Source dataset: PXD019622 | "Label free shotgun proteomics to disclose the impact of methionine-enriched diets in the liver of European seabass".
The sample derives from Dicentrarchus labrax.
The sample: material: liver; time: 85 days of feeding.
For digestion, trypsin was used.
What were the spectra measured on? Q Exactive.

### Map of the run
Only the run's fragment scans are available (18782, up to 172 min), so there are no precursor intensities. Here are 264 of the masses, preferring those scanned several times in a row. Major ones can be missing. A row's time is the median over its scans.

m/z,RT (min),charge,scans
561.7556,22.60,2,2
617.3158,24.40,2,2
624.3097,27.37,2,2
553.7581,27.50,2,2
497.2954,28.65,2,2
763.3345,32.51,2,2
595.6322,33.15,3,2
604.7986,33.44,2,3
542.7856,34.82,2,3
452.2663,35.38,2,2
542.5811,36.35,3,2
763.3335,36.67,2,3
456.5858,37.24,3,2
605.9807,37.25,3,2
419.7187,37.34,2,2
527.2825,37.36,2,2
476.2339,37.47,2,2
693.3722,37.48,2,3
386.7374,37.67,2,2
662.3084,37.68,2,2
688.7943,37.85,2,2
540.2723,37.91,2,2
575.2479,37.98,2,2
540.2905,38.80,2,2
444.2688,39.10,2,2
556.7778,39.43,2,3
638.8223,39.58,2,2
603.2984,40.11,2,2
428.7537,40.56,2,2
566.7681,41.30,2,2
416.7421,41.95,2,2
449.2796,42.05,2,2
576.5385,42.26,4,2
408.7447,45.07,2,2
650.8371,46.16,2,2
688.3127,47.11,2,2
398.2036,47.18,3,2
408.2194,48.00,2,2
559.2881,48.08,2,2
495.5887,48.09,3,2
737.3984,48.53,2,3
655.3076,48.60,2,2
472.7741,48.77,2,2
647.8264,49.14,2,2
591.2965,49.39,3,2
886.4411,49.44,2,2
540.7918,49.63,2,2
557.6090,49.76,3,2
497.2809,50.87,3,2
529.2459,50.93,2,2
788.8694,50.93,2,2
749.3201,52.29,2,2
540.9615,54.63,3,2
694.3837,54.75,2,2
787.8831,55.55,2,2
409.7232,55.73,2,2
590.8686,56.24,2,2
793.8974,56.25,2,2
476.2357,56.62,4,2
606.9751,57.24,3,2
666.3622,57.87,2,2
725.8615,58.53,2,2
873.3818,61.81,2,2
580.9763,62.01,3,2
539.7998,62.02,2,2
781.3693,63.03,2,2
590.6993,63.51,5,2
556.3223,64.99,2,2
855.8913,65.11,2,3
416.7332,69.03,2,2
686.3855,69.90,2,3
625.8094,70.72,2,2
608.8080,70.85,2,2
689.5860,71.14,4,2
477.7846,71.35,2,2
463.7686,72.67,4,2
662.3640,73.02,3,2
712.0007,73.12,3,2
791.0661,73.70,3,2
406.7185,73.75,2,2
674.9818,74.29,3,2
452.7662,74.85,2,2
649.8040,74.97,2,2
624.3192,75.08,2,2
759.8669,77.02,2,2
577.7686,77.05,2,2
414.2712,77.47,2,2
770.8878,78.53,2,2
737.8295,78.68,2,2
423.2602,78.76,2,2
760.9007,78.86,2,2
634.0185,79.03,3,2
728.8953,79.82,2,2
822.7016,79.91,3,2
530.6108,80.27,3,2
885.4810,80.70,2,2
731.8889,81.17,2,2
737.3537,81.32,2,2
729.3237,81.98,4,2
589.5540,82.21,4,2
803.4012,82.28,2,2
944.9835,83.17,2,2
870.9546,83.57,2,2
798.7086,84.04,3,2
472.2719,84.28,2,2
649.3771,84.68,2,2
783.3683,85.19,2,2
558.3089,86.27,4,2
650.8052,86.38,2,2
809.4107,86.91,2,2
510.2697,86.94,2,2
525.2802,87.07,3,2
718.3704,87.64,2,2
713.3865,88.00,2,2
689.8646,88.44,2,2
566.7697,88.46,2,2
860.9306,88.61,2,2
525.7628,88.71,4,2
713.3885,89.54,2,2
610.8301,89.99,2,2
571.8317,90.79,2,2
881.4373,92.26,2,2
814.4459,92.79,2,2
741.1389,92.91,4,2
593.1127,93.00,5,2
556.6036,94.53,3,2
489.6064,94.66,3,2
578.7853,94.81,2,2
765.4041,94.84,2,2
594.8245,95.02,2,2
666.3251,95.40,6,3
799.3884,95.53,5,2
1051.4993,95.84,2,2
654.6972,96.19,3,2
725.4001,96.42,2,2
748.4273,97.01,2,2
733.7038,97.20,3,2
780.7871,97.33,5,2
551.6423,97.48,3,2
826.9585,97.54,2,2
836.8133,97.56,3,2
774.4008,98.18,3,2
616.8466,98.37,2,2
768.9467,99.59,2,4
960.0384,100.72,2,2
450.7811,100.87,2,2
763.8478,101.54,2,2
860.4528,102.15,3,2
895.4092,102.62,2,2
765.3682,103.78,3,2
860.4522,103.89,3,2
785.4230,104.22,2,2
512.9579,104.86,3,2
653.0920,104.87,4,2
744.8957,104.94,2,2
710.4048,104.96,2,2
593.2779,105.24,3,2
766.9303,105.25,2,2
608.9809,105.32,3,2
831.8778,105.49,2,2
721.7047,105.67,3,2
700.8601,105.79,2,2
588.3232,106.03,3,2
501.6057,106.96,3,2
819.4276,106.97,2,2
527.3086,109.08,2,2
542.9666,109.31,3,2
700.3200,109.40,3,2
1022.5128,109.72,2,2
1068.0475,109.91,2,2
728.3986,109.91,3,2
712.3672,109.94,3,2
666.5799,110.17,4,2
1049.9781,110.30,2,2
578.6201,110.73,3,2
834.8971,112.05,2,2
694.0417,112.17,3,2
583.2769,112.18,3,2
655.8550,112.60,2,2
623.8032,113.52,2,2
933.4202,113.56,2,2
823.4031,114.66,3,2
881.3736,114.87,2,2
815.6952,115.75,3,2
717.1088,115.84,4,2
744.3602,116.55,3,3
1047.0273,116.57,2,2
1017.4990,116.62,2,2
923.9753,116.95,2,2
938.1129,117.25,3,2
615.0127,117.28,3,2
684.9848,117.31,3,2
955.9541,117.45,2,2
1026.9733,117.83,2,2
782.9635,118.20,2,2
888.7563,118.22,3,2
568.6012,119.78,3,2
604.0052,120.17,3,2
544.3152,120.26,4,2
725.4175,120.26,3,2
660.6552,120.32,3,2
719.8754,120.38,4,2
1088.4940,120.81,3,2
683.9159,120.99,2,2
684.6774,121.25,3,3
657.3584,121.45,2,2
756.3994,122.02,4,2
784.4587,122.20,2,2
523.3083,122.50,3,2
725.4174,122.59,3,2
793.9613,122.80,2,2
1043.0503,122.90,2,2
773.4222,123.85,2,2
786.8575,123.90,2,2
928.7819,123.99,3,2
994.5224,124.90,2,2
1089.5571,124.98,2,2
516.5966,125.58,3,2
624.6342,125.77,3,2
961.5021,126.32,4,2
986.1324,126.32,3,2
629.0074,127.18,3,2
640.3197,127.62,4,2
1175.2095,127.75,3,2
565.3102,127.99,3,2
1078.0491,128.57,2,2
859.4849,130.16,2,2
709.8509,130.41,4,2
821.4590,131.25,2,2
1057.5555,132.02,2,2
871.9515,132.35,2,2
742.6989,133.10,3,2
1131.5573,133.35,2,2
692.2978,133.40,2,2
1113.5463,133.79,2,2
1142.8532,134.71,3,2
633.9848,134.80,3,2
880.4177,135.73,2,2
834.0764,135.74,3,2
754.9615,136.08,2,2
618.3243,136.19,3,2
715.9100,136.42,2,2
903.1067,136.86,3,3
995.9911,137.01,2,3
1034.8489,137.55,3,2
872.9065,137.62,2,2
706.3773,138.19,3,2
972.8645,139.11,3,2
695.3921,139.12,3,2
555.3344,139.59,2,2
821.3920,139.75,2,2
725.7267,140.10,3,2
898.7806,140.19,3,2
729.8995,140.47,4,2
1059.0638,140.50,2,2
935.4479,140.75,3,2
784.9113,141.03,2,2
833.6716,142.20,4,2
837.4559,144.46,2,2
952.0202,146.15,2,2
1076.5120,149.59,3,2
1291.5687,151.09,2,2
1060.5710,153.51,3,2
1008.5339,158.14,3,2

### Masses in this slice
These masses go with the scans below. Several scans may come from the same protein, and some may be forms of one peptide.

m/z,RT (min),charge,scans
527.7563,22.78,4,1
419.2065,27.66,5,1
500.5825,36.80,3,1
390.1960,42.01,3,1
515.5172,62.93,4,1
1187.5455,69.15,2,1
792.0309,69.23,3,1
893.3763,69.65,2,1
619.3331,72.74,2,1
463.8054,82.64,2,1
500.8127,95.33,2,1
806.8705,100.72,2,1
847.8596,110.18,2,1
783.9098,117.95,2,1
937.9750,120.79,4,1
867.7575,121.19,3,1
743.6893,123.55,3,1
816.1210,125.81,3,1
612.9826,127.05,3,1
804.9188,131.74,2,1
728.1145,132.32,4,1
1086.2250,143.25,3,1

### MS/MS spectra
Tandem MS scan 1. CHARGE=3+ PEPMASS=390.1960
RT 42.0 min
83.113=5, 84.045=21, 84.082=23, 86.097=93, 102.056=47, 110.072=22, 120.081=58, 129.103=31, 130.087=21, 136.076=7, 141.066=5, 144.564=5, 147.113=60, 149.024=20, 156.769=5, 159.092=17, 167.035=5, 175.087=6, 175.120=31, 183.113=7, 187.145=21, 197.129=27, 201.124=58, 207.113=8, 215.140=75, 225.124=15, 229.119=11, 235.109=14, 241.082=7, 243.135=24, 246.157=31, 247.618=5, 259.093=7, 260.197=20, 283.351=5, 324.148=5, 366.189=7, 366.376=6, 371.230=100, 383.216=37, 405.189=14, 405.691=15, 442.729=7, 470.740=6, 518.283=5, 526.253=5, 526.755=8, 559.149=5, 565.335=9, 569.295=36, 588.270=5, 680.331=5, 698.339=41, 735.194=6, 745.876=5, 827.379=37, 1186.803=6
Peak identities: 175.120 -> y1 +R, 246.157 -> y2 +A, 383.216 -> y3 +H, 569.295 -> y4 +W, 698.339 -> y5 +E, 827.379 -> y6 +E, 470.740 -> y7²⁺ +L, 229.119 -> b2 +VE, 366.189 -> y3-NH3, 680.331 -> y5-H2O, 405.189 -> y6-H2O²⁺, 526.253 -> y8-H2O²⁺, 201.124 -> a2, 84.045 -> imm. E-H2O, 86.097 -> imm. L/I, 102.056 -> imm. E, 110.072 -> imm. H, 159.092 -> imm. W
Ranking: {"VELEEWHAR": "99%"}
From: Clathrin light chain (clta, A0A8C4GHV0)

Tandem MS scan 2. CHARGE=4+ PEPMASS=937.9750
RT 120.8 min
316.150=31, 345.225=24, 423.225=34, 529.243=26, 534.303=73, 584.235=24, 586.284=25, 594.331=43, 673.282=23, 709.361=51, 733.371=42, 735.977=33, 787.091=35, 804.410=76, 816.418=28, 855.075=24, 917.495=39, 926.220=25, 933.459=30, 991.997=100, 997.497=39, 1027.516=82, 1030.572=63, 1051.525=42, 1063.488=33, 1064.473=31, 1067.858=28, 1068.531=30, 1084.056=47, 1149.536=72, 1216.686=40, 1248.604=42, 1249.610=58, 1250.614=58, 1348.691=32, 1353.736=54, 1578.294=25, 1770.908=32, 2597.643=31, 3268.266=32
Peak identities: 733.371 -> y6, 804.410 -> y7 +A, 917.495 -> y8 +I, 1030.572 -> y9 +L, 1216.686 -> y11 +SV, 1353.736 -> y12 +H, 1770.908 -> y16, 991.997 -> y18²⁺ +PD, 1027.516 -> y19²⁺ +A, 1084.056 -> y20²⁺ +I, 997.497 -> b9, 1068.531 -> b10 +A, 423.225 -> int. PLPD, 673.282 -> int. PDPYEA
Ranking: {"GKPLPDPYEASQDLAIAPDMTNAHSVLIASEEQLK": "90%"}
From: LLGL scribble cell polarity complex component 1 (llgl1, A0A8C4DP10)

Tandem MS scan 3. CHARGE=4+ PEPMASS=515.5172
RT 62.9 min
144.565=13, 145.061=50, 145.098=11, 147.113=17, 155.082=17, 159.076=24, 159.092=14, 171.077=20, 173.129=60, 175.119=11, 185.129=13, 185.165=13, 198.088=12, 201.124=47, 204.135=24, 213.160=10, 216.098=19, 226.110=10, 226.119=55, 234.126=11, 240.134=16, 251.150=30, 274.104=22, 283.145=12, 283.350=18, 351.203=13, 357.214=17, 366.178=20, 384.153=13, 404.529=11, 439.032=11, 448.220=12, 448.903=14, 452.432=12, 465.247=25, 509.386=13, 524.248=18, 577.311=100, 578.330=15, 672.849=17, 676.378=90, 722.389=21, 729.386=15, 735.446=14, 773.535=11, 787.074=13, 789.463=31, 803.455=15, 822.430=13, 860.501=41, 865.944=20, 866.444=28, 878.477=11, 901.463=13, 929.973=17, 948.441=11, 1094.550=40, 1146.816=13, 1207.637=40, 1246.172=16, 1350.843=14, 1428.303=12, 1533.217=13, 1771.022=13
Peak identities: 147.113 -> y1 +K, 204.135 -> y2 +G, 351.203 -> y3 +F, 465.247 -> y4 +N, 578.330 -> y5 +I, 878.477 -> y8 +GDK, 1094.550 -> y10 +SE, 1207.637 -> y11 +L, 672.849 -> y12²⁺ +H, 448.903 -> y12³⁺, 729.386 -> y13²⁺ +I, 822.430 -> y15²⁺ +AD, 865.944 -> y16²⁺ +S, 901.463 -> y17²⁺ +A, 929.973 -> y18²⁺ +G, 201.124 -> b2 +LS, 448.220 -> y4-NH3, 240.134 -> b3-H2O, 173.129 -> a2, 198.088 -> int. SGA-H2O, 216.098 -> int. SGA, 274.104 -> int. SAD, 357.214 -> int. DKI, 366.178 -> int. DIH, 866.444 -> y16²⁺ M+1
Ranking: {"LSGASADIHLSEGDKINFGK": "99%"}
From: Persulfide dioxygenase ETHE1, mitochondrial (ethe1, A0A8P4KDW4)

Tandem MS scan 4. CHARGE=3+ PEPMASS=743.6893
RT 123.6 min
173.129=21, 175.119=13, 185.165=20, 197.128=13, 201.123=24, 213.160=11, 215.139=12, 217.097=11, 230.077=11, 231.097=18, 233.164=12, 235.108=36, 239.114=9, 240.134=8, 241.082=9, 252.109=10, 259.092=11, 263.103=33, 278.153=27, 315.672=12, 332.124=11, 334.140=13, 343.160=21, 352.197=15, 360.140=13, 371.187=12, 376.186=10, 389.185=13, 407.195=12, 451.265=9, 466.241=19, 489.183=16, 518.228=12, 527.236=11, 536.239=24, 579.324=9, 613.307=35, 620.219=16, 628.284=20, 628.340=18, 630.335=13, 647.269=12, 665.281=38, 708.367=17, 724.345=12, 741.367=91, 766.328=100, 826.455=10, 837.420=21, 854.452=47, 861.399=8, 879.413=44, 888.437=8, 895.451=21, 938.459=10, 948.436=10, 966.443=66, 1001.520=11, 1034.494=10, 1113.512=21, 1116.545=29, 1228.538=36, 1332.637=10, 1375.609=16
Peak identities: 278.153 -> y2 +MK, 407.195 -> y3 +E, 536.239 -> y4 +E, 665.281 -> y5 +E, 766.328 -> y6 +T, 879.413 -> y7 +L, 966.443 -> y8 +S, 1113.512 -> y9 +F, 1228.538 -> y10 +D, 1375.609 -> y11 +F, 215.139 -> b2 +IT, 352.197 -> b3 +H, 466.241 -> b4 +N, 613.307 -> b5 +F, 741.367 -> b6 +Q, 371.187 -> b6²⁺, 854.452 -> b7 +I, 1001.520 -> b8 +F, 1116.545 -> b9 +D, 389.185 -> y3-H2O, 518.228 -> y4-H2O, 647.269 -> y5-H2O, 861.399 -> y7-H2O, 948.436 -> y8-H2O, 197.128 -> b2-H2O, 724.345 -> b6-NH3, 837.420 -> b7-NH3, 1332.637 -> b11-H2O, 826.455 -> a7, 173.129 -> int. SL-CO, 201.123 -> int. SL, 217.097 -> int. FS-H2O, 231.097 -> int. TE, 235.108 -> int. FS, 239.114 -> int. TH, 241.082 -> int. EE-H2O, 252.109 -> int. HN, 259.092 -> int. EE, 263.103 -> int. FD, 360.140 -> int. TEE, 376.186 -> int. IFD, 489.183 -> int. TEEE, 527.236 -> int. HNFQ
Ranking: {"ITHNFQIFDFSLTEEEMK": "99%"}
From: NADP-dependent oxidoreductase domain-containing protein (LOC127353522, A0A8C4NWF5)
Likely co-fragmented peptide: VIVEKPFGHDLQSSEELSTHLSSLFTEEQIYR, 5+, precursor 744.58. Ions: 175.119 -> y1, 213.160 -> b2, 451.265 -> y3, 579.324 -> y4, 708.367 -> y5, 938.459 -> y7

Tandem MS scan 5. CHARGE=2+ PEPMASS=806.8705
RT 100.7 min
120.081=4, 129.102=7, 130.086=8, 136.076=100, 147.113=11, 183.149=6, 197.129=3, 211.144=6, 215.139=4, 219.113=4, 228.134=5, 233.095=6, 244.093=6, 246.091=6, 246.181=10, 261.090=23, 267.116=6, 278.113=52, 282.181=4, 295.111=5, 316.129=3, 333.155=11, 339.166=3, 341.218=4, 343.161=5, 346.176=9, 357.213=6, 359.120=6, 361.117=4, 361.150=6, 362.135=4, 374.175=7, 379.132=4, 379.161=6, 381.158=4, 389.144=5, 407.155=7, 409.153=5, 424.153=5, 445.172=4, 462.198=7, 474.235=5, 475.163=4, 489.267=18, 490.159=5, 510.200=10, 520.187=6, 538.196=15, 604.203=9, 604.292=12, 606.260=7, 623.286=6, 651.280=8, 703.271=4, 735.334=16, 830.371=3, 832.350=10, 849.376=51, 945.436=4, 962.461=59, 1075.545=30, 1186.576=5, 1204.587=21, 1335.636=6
Peak identities: 147.113 -> y1 +K, 246.181 -> y2 +V, 489.267 -> y4 +NE, 604.292 -> y5 +D, 735.334 -> y6 +M, 849.376 -> y7 +N, 962.461 -> y8 +I, 1075.545 -> y9 +I, 1204.587 -> y10 +E, 1335.636 -> y11 +M, 278.113 -> b3 +GGY, 409.153 -> b4 +M, 538.196 -> b5 +E, 651.280 -> b6 +I, 129.102 -> y1-H2O, 130.086 -> y1-NH3, 357.213 -> y3-H2O, 832.350 -> y7-NH3, 945.436 -> y8-NH3, 1186.576 -> y10-H2O, 520.187 -> b5-H2O, 381.158 -> a4, 510.200 -> a5, 623.286 -> a6, 228.134 -> int. IN, 233.095 -> int. ME-CO, 244.093 -> int. NE, 246.091 -> int. NM, 261.090 -> int. ME, 267.116 -> int. YM-CO, 295.111 -> int. YM, 341.218 -> int. IIN, 343.161 -> int. NEV, 359.120 -> int. DNE, 361.117 -> int. NMD, 374.175 -> int. MEI, 424.153 -> int. YME, 475.163 -> int. NMDN, 490.159 -> int. MDNE, 136.076 -> imm. Y
Ranking: {"GGYMEIINMDNEVK": "99%"}
From: alanine transaminase (gpt, A0A8C4HGV0)

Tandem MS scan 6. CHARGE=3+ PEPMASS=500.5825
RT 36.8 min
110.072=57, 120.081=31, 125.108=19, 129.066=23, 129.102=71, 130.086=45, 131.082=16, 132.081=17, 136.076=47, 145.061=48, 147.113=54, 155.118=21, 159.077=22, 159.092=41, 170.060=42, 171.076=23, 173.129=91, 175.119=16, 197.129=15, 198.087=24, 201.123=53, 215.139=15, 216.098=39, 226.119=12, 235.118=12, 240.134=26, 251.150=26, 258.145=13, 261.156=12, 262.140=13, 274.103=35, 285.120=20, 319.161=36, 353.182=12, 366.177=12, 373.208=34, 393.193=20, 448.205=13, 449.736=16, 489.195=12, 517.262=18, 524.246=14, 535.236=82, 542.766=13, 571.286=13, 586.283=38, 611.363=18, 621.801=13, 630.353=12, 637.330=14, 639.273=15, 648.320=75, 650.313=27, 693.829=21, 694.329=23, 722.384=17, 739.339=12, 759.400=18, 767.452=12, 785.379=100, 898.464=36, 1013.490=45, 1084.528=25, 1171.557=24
Against scan 3, this peptide measures about 559.31 Da lighter. Recurring here: that scan's b2 and y1. Moved by the same mass, divided by the ion's charge: that scan's y8 to 319.161 (y3 here), y10 to 535.236 (y5 here), y11 to 648.320 (y6 here), y12²⁺ to 393.193 (y7²⁺ here), y13²⁺ to 449.736 (y8²⁺ here).
Peak identities: 147.113 -> y1 +K, 262.140 -> y2 +D, 319.161 -> y3 +G, 448.205 -> y4 +E, 535.236 -> y5 +S, 648.320 -> y6 +L, 785.379 -> y7 +H, 393.193 -> y7²⁺, 898.464 -> y8 +I, 449.736 -> y8²⁺, 1013.490 -> y9 +D, 1084.528 -> y10 +A, 542.766 -> y10²⁺, 1171.557 -> y11 +S, 586.283 -> y11²⁺, 621.801 -> y12²⁺ +A, 650.313 -> y13²⁺ +G, 693.829 -> y14²⁺ +S, 201.123 -> b2 +LS, 258.145 -> b3 +G, 129.102 -> y1-H2O, 130.086 -> y1-NH3, 240.134 -> b3-H2O, 173.129 -> a2, 129.066 -> int. GA, 131.082 -> int. AS-CO, 145.061 -> int. SG, 159.077 -> int. AS, 198.087 -> int. SGA-H2O, 216.098 -> int. SGA, 251.150 -> int. IH, 274.103 -> int. SAD, 366.177 -> int. DIH, 110.072 -> imm. H, 694.329 -> y14²⁺ M+1
Ranking: {"LSGASADIHLSEGDK": "99%"}
From: Persulfide dioxygenase ETHE1, mitochondrial (ethe1, A0A8P4KDW4)

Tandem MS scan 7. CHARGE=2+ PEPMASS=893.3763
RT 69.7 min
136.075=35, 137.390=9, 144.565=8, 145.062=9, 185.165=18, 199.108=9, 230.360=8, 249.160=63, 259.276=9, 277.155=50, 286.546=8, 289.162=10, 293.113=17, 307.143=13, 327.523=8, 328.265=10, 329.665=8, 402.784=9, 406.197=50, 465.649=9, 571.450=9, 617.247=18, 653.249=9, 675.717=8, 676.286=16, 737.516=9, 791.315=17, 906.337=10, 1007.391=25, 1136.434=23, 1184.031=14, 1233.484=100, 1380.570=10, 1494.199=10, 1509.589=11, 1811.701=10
Peak identities: 289.162 -> y2 +NR, 676.286 -> y5 +EEE, 791.315 -> y6 +D, 906.337 -> y7 +D, 1007.391 -> y8 +T, 1136.434 -> y9 +E, 1233.484 -> y10 +P, 617.247 -> y10²⁺, 1509.589 -> y12 +EF, 277.155 -> b2 +IY, 406.197 -> b3 +E, 249.160 -> a2, 293.113 -> int. YE, 136.075 -> imm. Y
Ranking: {"IYEFPETDDEEENR": "99%"}
From: Septin (A0A8C4E0Q2)

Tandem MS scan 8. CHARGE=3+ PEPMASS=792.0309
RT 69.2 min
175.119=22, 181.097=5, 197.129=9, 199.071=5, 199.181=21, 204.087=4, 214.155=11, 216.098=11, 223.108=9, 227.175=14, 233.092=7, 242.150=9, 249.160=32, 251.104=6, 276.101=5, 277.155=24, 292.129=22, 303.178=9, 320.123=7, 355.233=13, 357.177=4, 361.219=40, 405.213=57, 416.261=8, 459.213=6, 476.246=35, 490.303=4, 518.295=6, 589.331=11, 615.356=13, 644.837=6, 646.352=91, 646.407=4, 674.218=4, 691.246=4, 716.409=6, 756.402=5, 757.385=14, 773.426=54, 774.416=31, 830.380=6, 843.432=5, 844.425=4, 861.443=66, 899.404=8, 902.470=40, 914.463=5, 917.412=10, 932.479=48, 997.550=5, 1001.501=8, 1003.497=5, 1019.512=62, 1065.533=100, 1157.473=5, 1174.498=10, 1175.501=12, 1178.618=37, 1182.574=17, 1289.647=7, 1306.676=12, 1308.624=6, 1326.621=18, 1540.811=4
Peak identities: 175.119 -> y1 +R, 361.219 -> y3 +SV, 476.246 -> y4 +D, 589.331 -> y5 +I, 646.352 -> y6 +G, 774.416 -> y7 +Q, 861.443 -> y8 +S, 932.479 -> y9 +A, 1019.512 -> y10 +S, 1182.574 -> y11 +Y, 1326.621 -> y13 +GS, 227.175 -> b2 +IL, 355.233 -> b3 +Q, 830.380 -> b8, 917.412 -> b9 +S, 756.402 -> y7-H2O, 757.385 -> y7-NH3, 843.432 -> y8-H2O, 914.463 -> y9-H2O, 1001.501 -> y10-H2O, 1308.624 -> y13-H2O, 899.404 -> b9-H2O, 1174.498 -> b12-H2O, 199.181 -> a2, 214.155 -> int. LQ-CO, 216.098 -> int. QS, 223.108 -> int. SY-CO, 233.092 -> int. SY-H2O, 242.150 -> int. LQ, 251.104 -> int. SY, 276.101 -> int. SMG, 1175.501 -> b12-H2O M+1
Ranking: {"ILQSC[Carbamidomethyl]GGNSMGSYSASQGIDSVR": "99%"}
From: alanine transaminase (gpt, A0A8C4HGV0)

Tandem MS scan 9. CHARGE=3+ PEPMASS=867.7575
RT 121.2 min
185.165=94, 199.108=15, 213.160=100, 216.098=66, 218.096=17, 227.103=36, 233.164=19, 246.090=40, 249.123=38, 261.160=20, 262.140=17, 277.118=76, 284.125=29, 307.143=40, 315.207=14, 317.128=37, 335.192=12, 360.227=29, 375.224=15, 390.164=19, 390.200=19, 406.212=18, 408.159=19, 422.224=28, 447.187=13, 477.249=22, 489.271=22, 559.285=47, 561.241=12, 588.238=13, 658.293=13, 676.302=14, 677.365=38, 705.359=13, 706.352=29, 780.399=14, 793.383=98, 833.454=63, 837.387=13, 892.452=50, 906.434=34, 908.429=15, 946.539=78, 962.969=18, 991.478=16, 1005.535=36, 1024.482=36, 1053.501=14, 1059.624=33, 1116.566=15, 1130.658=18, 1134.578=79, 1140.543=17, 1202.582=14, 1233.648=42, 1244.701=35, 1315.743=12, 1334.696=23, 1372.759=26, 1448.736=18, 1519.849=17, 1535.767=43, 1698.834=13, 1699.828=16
Peak identities: 335.192 -> y3 +TSK, 422.224 -> y4 +S, 559.285 -> y5 +H, 706.352 -> y6 +F, 793.383 -> y7 +S, 892.452 -> y8 +V, 1005.535 -> y9 +L, 1134.578 -> y10 +E, 1233.648 -> y11 +V, 1334.696 -> y12 +T, 1448.736 -> y13 +N, 1535.767 -> y14 +S, 1698.834 -> y15 +Y, 962.969 -> y17²⁺ +PE, 991.478 -> y18²⁺ +G, 213.160 -> b2 +VL, 360.227 -> b3 +F, 489.271 -> b4 +E, 1116.566 -> y10-H2O, 185.165 -> a2, 199.108 -> int. PE-CO, 216.098 -> int. NT, 227.103 -> int. PE, 233.164 -> int. LF-CO, 249.123 -> int. FE-CO, 261.160 -> int. LF, 277.118 -> int. FE, 284.125 -> int. GPE, 390.164 -> int. PEY, 390.200 -> int. LFE, 408.159 -> int. FEM, 447.187 -> int. GPEY, 1699.828 -> y15 M+1
Ranking: {"VLFEMGPEYSNTVELVSFHSTSK": "99%"}
From: alanine transaminase (gpt, A0A8C4HGV0)

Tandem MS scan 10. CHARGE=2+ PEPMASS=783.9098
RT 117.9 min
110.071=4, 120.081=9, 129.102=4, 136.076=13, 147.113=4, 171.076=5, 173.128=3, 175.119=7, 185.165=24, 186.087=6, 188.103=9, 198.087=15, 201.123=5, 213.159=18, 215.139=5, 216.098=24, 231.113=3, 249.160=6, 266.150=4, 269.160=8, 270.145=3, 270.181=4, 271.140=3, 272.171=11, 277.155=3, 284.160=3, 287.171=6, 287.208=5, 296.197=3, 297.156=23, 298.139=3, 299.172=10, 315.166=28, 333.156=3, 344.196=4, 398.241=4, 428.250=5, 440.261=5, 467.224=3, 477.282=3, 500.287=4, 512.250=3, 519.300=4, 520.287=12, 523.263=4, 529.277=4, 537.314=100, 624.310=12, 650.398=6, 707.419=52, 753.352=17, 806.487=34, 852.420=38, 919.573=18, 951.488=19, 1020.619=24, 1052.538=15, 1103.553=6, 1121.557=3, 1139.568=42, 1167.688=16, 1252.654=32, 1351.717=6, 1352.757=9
Peak identities: 175.119 -> y1 +R, 523.263 -> y4 +FNS, 624.310 -> y5 +T, 753.352 -> y6 +E, 852.420 -> y7 +V, 951.488 -> y8 +V, 1052.538 -> y9 +T, 1139.568 -> y10 +S, 1252.654 -> y11 +L, 1351.717 -> y12 +V, 216.098 -> b2 +NT, 315.166 -> b3 +V, 428.250 -> b4 +L, 1121.557 -> y10-H2O, 198.087 -> b2-H2O, 297.156 -> b3-H2O, 298.139 -> b3-NH3, 188.103 -> a2, 287.171 -> a3, 173.128 -> int. TV-CO, 201.123 -> int. TV, 120.081 -> imm. F
Ranking: {"NTVLSTVVETFNSR": "99%"}
From: Tripartite motif containing 25 (LOC127355426, A0A8C4F407)
Likely co-fragmented peptide: VLGQFTLVGIPPAPR, 2+, precursor 782.96. Ions: 213.159 -> b2, 270.181 -> b3, 272.171 -> y2, 398.241 -> b4, 440.261 -> y4, 537.314 -> y5, 650.398 -> y6, 707.419 -> y7, 806.487 -> y8, 919.573 -> y9, 1020.619 -> y10, 1167.688 -> y11

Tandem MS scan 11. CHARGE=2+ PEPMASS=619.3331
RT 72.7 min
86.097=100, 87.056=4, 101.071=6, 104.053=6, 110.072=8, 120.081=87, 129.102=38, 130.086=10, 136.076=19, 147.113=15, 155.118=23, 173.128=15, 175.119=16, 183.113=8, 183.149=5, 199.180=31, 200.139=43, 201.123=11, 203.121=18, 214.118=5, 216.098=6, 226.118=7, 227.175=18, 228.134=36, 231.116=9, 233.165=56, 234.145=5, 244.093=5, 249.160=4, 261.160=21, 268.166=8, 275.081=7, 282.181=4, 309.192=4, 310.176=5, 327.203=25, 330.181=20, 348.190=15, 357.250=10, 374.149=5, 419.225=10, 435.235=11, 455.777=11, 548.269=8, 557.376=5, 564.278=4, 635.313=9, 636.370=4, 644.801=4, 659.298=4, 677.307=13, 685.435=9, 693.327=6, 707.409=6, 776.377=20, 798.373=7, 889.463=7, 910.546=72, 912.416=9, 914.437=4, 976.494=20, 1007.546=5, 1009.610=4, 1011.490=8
Peak identities: 147.113 -> y1 +K, 234.145 -> y2 +S, 419.225 -> y4 +AN, 548.269 -> y5 +E, 677.307 -> y6 +E, 776.377 -> y7 +V, 976.494 -> y9 +SI, 261.160 -> b2 +FL, 348.190 -> b3 +S, 889.463 -> b8, 129.102 -> y1-H2O, 130.086 -> y1-NH3, 659.298 -> y6-H2O, 330.181 -> b3-H2O, 233.165 -> a2, 173.128 -> int. LS-CO, 183.113 -> int. LS-H2O, 201.123 -> int. LS, 86.097 -> imm. L/I, 87.056 -> imm. N, 120.081 -> imm. F
Ranking: {"FLSIVEEANSK with an M+1 precursor": "90%"}

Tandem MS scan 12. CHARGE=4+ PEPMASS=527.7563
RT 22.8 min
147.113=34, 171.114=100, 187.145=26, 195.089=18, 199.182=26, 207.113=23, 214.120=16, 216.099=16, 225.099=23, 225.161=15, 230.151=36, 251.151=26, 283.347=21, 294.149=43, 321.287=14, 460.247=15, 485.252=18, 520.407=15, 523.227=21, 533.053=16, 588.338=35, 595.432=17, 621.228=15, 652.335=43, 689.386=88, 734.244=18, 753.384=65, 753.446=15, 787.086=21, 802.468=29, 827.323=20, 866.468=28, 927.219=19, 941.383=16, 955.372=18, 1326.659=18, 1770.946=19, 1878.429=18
Peak identities: 147.113 -> y1 +K, 294.149 -> y2 +M[Oxidation], 652.335 -> y6, 753.384 -> y7 +T, 866.468 -> y8 +I, 1326.659 -> y12, 171.114 -> b2 +VA, 230.151 -> y2-CH4SO, 588.338 -> y6-CH4SO, 689.386 -> y7-CH4SO, 802.468 -> y8-CH4SO
Ranking: {"VAVNTHC[Carbamidomethyl]HADHITSTGLM[Oxidation]K": "90%"}
From: Persulfide dioxygenase ETHE1, mitochondrial (ethe1, A0A8P4KDW4)

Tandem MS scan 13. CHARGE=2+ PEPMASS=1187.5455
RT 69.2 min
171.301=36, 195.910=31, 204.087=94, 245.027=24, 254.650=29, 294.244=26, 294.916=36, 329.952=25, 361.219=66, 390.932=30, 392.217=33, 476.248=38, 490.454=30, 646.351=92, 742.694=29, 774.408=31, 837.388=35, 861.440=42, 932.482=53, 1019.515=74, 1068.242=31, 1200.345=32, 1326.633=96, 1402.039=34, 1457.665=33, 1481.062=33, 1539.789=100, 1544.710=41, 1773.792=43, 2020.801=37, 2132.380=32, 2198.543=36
The same neutral mass as scan 8, at another charge and at about the same time. Recurring here: scan 8's y3, y4, y6, y7, y8, y9, y10 and y13.
Peak identities: 361.219 -> y3 +SVR, 476.248 -> y4 +D, 646.351 -> y6 +GI, 774.408 -> y7 +Q, 861.440 -> y8 +S, 932.482 -> y9 +A, 1019.515 -> y10 +S, 1326.633 -> y13 +GSY, 1457.665 -> y14 +M, 1544.710 -> y15 +S
Ranking: {"ILQSC[Carbamidomethyl]GGNSMGSYSASQGIDSVR": "90%"}
From: alanine transaminase (gpt, A0A8C4HGV0)

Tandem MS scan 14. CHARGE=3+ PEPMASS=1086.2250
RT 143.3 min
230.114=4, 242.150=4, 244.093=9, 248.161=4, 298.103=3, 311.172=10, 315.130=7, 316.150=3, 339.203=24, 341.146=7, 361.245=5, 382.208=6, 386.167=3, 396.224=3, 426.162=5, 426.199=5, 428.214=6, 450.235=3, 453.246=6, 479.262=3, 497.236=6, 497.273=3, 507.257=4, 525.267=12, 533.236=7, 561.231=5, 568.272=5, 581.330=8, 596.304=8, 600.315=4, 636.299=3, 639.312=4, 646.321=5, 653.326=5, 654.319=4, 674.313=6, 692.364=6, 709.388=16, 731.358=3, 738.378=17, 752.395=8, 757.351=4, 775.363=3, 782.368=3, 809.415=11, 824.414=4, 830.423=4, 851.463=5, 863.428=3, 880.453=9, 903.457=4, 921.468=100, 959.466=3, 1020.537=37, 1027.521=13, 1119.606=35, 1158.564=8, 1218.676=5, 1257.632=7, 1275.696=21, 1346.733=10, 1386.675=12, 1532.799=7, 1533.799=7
Peak identities: 248.161 -> y2 +TK, 361.245 -> y3 +L, 581.330 -> y5 +GY, 709.388 -> y6 +Q, 824.414 -> y7 +D, 921.468 -> y8 +P, 1020.537 -> y9 +V, 1119.606 -> y10 +V, 1218.676 -> y11 +V, 1275.696 -> y12 +G, 1346.733 -> y13 +A, 1532.799 -> y15 +GE, 428.214 -> b4, 525.267 -> b5 +P, 639.312 -> b6 +N, 738.378 -> b7 +V, 809.415 -> b8 +A, 880.453 -> b9 +A, 1027.521 -> b10 +F, 1158.564 -> b11 +M, 1257.632 -> b12 +V, 1386.675 -> b13 +E, 692.364 -> y6-NH3, 903.457 -> y8-H2O, 507.257 -> b5-H2O, 863.428 -> b9-NH3, 497.273 -> a5, 242.150 -> int. LQ, 244.093 -> int. QD, 311.172 -> int. PNV, 315.130 -> int. QGE, 339.203 -> int. PIQ, 341.146 -> int. QDP, 382.208 -> int. PNVA, 386.167 -> int. QGEA, 396.224 -> int. PIQG, 426.199 -> int. DPNV, 453.246 -> int. PNVAA, 561.231 -> int. PDQGY, 596.304 -> int. PIQGEA, 600.315 -> int. PNVAAF, 674.313 -> int. PDQGYL, 1533.799 -> y15 M+1
Ranking: {"ALQDPNVAAFMVEPIQGEAGVVVPDQGYLTK": "99%"}
From: Ornithine aminotransferase (oat, A0A8C4DZL8)

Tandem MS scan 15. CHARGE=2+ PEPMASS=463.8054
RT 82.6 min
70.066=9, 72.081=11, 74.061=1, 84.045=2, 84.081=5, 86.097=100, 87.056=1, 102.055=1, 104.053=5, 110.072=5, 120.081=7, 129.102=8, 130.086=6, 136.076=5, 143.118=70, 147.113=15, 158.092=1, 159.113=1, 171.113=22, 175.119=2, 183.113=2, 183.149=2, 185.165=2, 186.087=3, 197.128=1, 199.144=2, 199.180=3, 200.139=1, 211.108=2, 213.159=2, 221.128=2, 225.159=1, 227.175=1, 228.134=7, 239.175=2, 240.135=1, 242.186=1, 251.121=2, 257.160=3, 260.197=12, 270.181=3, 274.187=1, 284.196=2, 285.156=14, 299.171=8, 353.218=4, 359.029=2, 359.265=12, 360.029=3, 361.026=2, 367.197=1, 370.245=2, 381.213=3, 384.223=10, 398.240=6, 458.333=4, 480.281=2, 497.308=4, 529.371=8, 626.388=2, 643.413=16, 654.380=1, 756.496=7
Peak identities: 147.113 -> y1 +K, 260.197 -> y2 +I, 359.265 -> y3 +V, 458.333 -> y4 +V, 529.371 -> y5 +A, 643.413 -> y6 +N, 756.496 -> y7 +L, 171.113 -> b2 +GL, 284.196 -> b3 +L, 398.240 -> b4 +N, 129.102 -> y1-H2O, 130.086 -> y1-NH3, 242.186 -> y2-H2O, 626.388 -> y6-NH3, 381.213 -> b4-NH3, 143.118 -> a2, 370.245 -> a4, 158.092 -> int. NA-CO, 185.165 -> int. VI-CO, 186.087 -> int. NA, 199.144 -> int. VV, 199.180 -> int. LL-CO, 200.139 -> int. LN-CO, 213.159 -> int. VI, 227.175 -> int. LL, 228.134 -> int. LN, 270.181 -> int. AVV, 285.156 -> int. NAV, 299.171 -> int. LNA, 384.223 -> int. NAVV, 72.081 -> imm. V, 84.081 -> imm. K-NH3, 86.097 -> imm. L/I, 87.056 -> imm. N
Ranking: {"GLLNAVVIK": "99%"}
From: Ornithine aminotransferase (oat, A0A8C4DZL8)

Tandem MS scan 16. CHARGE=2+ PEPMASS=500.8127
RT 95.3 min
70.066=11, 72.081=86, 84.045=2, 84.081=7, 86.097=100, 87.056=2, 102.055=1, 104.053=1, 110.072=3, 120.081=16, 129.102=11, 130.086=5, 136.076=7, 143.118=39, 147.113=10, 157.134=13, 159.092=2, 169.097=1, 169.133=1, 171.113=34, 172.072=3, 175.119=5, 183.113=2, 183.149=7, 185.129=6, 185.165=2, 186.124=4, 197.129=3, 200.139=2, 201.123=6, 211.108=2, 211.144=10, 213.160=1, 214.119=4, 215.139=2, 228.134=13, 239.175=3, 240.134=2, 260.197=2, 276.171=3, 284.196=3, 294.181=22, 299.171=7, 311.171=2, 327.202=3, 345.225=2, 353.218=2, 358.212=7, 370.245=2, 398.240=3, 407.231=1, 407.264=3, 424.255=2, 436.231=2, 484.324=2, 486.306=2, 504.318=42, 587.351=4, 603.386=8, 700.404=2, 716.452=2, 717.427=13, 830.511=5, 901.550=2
Peak identities: 147.113 -> y1 +K, 294.181 -> y2 +F, 407.264 -> y3 +I, 504.318 -> y4 +P, 603.386 -> y5 +V, 717.427 -> y6 +N, 830.511 -> y7 +I, 901.550 -> y8 +A, 171.113 -> b2 +VA, 284.196 -> b3 +I, 398.240 -> b4 +N, 129.102 -> y1-H2O, 130.086 -> y1-NH3, 276.171 -> y2-H2O, 486.306 -> y4-H2O, 700.404 -> y6-NH3, 143.118 -> a2, 370.245 -> a4, 157.134 -> int. AI-CO, 169.133 -> int. VP-CO, 183.149 -> int. PI-CO, 185.129 -> int. AI, 186.124 -> int. NV-CO, 197.129 -> int. VP, 200.139 -> int. IN-CO, 211.144 -> int. PI, 214.119 -> int. NV, 228.134 -> int. IN, 299.171 -> int. AIN, 311.171 -> int. NVP, 327.202 -> int. INV, 358.212 -> int. PIF, 424.255 -> int. INVP, 70.066 -> imm. P, 72.081 -> imm. V, 84.081 -> imm. K-NH3, 86.097 -> imm. L/I, 87.056 -> imm. N, 120.081 -> imm. F
Ranking: {"VAINVPIFK": "99%"}
From: Glutamate--cysteine ligase (gclc, A0A8C4IC38)

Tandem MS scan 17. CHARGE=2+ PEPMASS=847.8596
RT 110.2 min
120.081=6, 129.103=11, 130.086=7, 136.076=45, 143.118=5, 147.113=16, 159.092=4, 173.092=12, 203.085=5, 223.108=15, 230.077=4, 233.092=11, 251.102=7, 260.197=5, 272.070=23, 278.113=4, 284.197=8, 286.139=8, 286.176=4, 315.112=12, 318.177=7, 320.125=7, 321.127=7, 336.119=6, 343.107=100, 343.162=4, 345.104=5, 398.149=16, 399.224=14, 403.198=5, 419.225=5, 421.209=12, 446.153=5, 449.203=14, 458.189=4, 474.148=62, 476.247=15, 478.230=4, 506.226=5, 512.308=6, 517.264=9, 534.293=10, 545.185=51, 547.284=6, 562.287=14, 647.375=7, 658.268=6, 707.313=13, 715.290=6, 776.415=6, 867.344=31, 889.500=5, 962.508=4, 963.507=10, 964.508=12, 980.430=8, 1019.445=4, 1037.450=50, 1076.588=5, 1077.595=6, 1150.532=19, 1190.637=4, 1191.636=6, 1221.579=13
Peak identities: -
Ranking: unknown

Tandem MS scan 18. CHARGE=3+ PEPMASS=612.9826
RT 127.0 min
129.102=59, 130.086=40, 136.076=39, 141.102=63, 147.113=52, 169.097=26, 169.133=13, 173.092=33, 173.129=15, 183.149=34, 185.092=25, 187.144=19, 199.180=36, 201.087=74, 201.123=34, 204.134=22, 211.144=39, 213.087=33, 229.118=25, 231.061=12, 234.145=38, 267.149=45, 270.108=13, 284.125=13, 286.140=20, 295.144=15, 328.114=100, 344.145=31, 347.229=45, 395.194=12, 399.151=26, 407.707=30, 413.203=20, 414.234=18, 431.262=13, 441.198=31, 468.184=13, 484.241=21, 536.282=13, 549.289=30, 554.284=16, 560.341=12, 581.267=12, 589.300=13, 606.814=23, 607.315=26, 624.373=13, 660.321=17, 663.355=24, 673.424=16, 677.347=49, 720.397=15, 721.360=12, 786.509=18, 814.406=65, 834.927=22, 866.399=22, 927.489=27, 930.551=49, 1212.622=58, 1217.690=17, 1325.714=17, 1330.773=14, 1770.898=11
Peak identities: 147.113 -> y1 +K, 234.145 -> y2 +S, 347.229 -> y3 +L, 549.289 -> y5 +SD, 677.347 -> y6 +Q, 814.406 -> y7 +H, 407.707 -> y7²⁺, 927.489 -> y8 +L, 1212.622 -> y11 +GDI, 606.814 -> y11²⁺, 1325.714 -> y12 +I, 663.355 -> y12²⁺, 834.927 -> y15²⁺ +DDL, 589.300 -> y16³⁺ +P, 169.097 -> b2 +AP, 284.125 -> b3 +D, 399.151 -> b4 +D, 129.102 -> y1-H2O, 130.086 -> y1-NH3, 660.321 -> y6-NH3, 141.102 -> a2, 286.140 -> int. IGD, 328.114 -> int. PDD, 344.145 -> int. DDL, 441.198 -> int. PDDL, 468.184 -> int. HQSD, 554.284 -> int. PDDLI, 607.315 -> y11²⁺ M+1
Ranking: {"APDDLIGDILHQSDLSK": "99%"}
From: '1,25-dihydroxyvitamin D(3) 24-hydroxylase, mitochondrial' (CYP24A1, E6ZF18)

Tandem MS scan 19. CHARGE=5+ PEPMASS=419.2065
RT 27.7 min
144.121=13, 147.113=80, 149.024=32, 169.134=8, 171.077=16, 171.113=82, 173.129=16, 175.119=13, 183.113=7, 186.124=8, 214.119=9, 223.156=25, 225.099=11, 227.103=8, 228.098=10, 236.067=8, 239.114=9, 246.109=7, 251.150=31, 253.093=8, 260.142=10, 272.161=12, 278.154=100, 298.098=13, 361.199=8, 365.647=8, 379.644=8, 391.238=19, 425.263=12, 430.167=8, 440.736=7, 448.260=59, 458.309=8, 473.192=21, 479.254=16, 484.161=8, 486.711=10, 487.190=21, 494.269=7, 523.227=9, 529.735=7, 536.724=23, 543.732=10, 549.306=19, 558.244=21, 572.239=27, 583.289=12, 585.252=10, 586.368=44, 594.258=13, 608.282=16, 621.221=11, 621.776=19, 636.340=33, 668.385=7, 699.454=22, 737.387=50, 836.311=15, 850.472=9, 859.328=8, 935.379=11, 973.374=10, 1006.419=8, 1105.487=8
Relative to scan 12, this peptide measures about 16.00 Da lighter. Recurring here: that scan's b2 and y1. Shifted by that mass: that scan's y2 to 278.154, y6 to 636.340, y7 to 737.387, y8 to 850.472.
Peak identities: 147.113 -> y1 +K, 278.154 -> y2 +M, 391.238 -> y3 +L, 448.260 -> y4 +G, 549.306 -> y5 +T, 636.340 -> y6 +S, 737.387 -> y7 +T, 850.472 -> y8 +I, 494.269 -> y9²⁺ +H, 608.282 -> y16³⁺, 171.113 -> b2 +VA, 1105.487 -> b10, 621.776 -> b11²⁺ +H, 260.142 -> y2-H2O, 186.124 -> int. VN-CO, 214.119 -> int. VN, 223.156 -> int. HI-CO, 225.099 -> int. DH-CO, 228.098 -> int. STG-H2O, 239.114 -> int. TH, 246.109 -> int. STG, 251.150 -> int. HI, 253.093 -> int. DH, 272.161 -> int. TGL, 298.098 -> int. HC[Carbamidomethyl], 484.161 -> int. C[Carbamidomethyl]HAD
Ranking: {"VAVNTHC[Carbamidomethyl]HADHITSTGLMK": "99%"}
From: Persulfide dioxygenase ETHE1, mitochondrial (ethe1, A0A8P4KDW4)

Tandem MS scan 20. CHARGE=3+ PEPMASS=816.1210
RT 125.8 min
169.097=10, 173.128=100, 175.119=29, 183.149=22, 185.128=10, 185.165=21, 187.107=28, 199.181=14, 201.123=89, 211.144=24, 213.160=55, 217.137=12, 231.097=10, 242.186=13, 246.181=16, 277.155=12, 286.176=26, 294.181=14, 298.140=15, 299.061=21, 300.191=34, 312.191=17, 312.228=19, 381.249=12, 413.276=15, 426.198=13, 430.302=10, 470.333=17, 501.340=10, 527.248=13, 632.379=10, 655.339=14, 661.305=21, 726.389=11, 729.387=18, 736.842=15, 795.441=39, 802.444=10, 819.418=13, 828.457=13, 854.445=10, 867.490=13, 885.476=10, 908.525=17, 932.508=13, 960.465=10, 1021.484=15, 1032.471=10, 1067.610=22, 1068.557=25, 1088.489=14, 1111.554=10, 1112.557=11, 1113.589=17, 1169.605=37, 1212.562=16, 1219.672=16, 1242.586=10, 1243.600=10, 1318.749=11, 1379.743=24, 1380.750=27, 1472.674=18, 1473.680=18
Peak identities: -
Ranking: not identified

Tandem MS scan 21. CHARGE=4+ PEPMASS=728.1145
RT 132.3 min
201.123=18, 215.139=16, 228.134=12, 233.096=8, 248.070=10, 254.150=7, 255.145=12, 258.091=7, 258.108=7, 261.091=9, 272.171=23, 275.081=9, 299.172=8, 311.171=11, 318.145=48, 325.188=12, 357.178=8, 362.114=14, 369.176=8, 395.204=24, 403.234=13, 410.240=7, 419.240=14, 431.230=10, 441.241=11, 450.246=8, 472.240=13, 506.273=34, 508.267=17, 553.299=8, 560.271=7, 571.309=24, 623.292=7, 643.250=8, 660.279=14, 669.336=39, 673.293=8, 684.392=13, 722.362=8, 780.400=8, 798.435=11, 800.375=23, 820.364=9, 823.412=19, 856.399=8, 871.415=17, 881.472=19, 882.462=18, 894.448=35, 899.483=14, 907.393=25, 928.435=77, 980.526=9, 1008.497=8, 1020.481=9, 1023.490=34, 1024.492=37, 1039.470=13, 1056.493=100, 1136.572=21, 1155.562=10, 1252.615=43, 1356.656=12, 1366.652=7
Peak identities: 272.171 -> y2 +PR, 419.240 -> y3 +F, 506.273 -> y4 +S, 669.336 -> y5 +Y, 800.375 -> y6 +M, 871.415 -> y7 +A, 928.435 -> y8 +G, 1056.493 -> y9 +Q, 1155.562 -> y10 +V, 1252.615 -> y11 +P, 1366.652 -> y12 +N, 215.139 -> b2 +LT, 472.240 -> b4 +EQ, 571.309 -> b5 +V, 684.392 -> b6 +L, 798.435 -> b7 +N, 899.483 -> b8 +T, 255.145 -> y2-NH3, 1039.470 -> y9-NH3, 553.299 -> b5-H2O, 881.472 -> b8-H2O, 882.462 -> b8-NH3, 201.123 -> int. TV, 228.134 -> int. QV, 248.070 -> int. SC[Carbamidomethyl], 258.108 -> int. EQ, 275.081 -> int. C[Carbamidomethyl]N, 299.172 -> int. QGI, 311.171 -> int. NPV, 325.188 -> int. PVQ, 357.178 -> int. EQV, 362.114 -> int. SC[Carbamidomethyl]N
Ranking: {"LTEQVLNTVQGISC[Carbamidomethyl]NPVQGAMYSFPR": "99%"}
From: alanine transaminase (gpt, A0A8C4HGV0)

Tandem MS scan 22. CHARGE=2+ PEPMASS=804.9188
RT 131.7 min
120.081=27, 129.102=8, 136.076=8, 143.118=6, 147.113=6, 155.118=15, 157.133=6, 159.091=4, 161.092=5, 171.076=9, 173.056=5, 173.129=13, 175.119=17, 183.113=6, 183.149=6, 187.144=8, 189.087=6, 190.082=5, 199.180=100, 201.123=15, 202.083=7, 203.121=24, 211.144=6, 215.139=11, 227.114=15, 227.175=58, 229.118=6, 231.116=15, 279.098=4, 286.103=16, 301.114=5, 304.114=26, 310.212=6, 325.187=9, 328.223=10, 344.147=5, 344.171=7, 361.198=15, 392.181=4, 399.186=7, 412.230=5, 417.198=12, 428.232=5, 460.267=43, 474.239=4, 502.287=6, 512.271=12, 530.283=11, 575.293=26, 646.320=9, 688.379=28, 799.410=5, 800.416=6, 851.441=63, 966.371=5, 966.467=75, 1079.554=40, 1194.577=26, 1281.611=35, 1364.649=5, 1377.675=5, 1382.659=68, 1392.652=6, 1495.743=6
Peak identities: 175.119 -> y1 +R, 361.198 -> y2 +W, 460.267 -> y3 +V, 575.293 -> y4 +D, 688.379 -> y5 +I, 851.441 -> y6 +Y, 966.467 -> y7 +D, 1079.554 -> y8 +I, 1194.577 -> y9 +D, 1281.611 -> y10 +S, 1382.659 -> y11 +T, 1495.743 -> y12 +L, 227.175 -> b2 +IL, 328.223 -> b3 +T, 530.283 -> b5 +SD, 344.171 -> y2-NH3, 1364.649 -> y11-H2O, 310.212 -> b3-H2O, 512.271 -> b5-H2O, 199.180 -> a2, 502.287 -> a5, 161.092 -> int. TS-CO, 171.076 -> int. TS-H2O, 187.144 -> int. LT-CO, 189.087 -> int. TS, 201.123 -> int. DI-CO, 215.139 -> int. LT, 229.118 -> int. DI, 279.098 -> int. DY, 286.103 -> int. TSD-H2O, 304.114 -> int. TSD, 344.147 -> int. DID, 392.181 -> int. IDY, 417.198 -> int. LTSD, 136.076 -> imm. Y, 159.091 -> imm. W
Ranking: {"ILTSDIDYIDVWR": "99%"}
From: alcohol dehydrogenase (NADP(+)) (zgc:56622, A0A8P4KMF4)

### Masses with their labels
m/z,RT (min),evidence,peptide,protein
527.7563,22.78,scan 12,VAVNTHC[Carbamidomethyl]HADHITSTGLM[Oxidation]K,ethe1
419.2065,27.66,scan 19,VAVNTHC[Carbamidomethyl]HADHITSTGLMK,ethe1
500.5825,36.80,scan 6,LSGASADIHLSEGDK,ethe1
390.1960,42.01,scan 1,VELEEWHAR,clta
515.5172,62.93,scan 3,LSGASADIHLSEGDKINFGK,ethe1
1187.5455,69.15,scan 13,ILQSC[Carbamidomethyl]GGNSMGSYSASQGIDSVR,gpt
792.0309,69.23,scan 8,ILQSC[Carbamidomethyl]GGNSMGSYSASQGIDSVR,gpt
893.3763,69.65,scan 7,IYEFPETDDEEENR,Septin (A0A8C4E0Q2)
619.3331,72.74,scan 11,FLSIVEEANSK with an M+1 precursor,-
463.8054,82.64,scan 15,GLLNAVVIK,oat
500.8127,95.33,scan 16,VAINVPIFK,gclc
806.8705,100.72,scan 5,GGYMEIINMDNEVK,gpt
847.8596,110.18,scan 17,unknown,-
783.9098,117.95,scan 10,NTVLSTVVETFNSR,Tripartite motif containing 25 (A0A8C4F407)
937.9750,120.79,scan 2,GKPLPDPYEASQDLAIAPDMTNAHSVLIASEEQLK,llgl1
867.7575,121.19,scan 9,VLFEMGPEYSNTVELVSFHSTSK,gpt
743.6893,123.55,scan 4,ITHNFQIFDFSLTEEEMK,NADP-dependent oxidoreductase domain-containing protein (A0A8C4NWF5)
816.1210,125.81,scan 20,unknown,-
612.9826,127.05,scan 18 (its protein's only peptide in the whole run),APDDLIGDILHQSDLSK,CYP24A1 (rests on one peptide)
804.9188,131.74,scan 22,ILTSDIDYIDVWR,alcohol dehydrogenase (NADP(+)) (A0A8P4KMF4)
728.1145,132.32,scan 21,LTEQVLNTVQGISC[Carbamidomethyl]NPVQGAMYSFPR,gpt
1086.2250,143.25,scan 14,ALQDPNVAAFMVEPIQGEAGVVVPDQGYLTK,oat

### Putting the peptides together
- Scans 3, 6, 12 and 19: 3 peptides of Persulfide dioxygenase ETHE1, mitochondrial (ethe1, A0A8P4KDW4). These scans cover residues 117-135 and 148-167 of its 295 residues.
- Scans 5, 8, 9, 13 and 21: 4 peptides of alanine transaminase (gpt, A0A8C4HGV0). These scans cover residues 189-211, 370-392, 402-415 and 469-494 of its 573 residues.
- Scans 14 and 15: 2 peptides of Ornithine aminotransferase (oat, A0A8C4DZL8). These scans cover residues 223-253 and 380-388 of its 444 residues.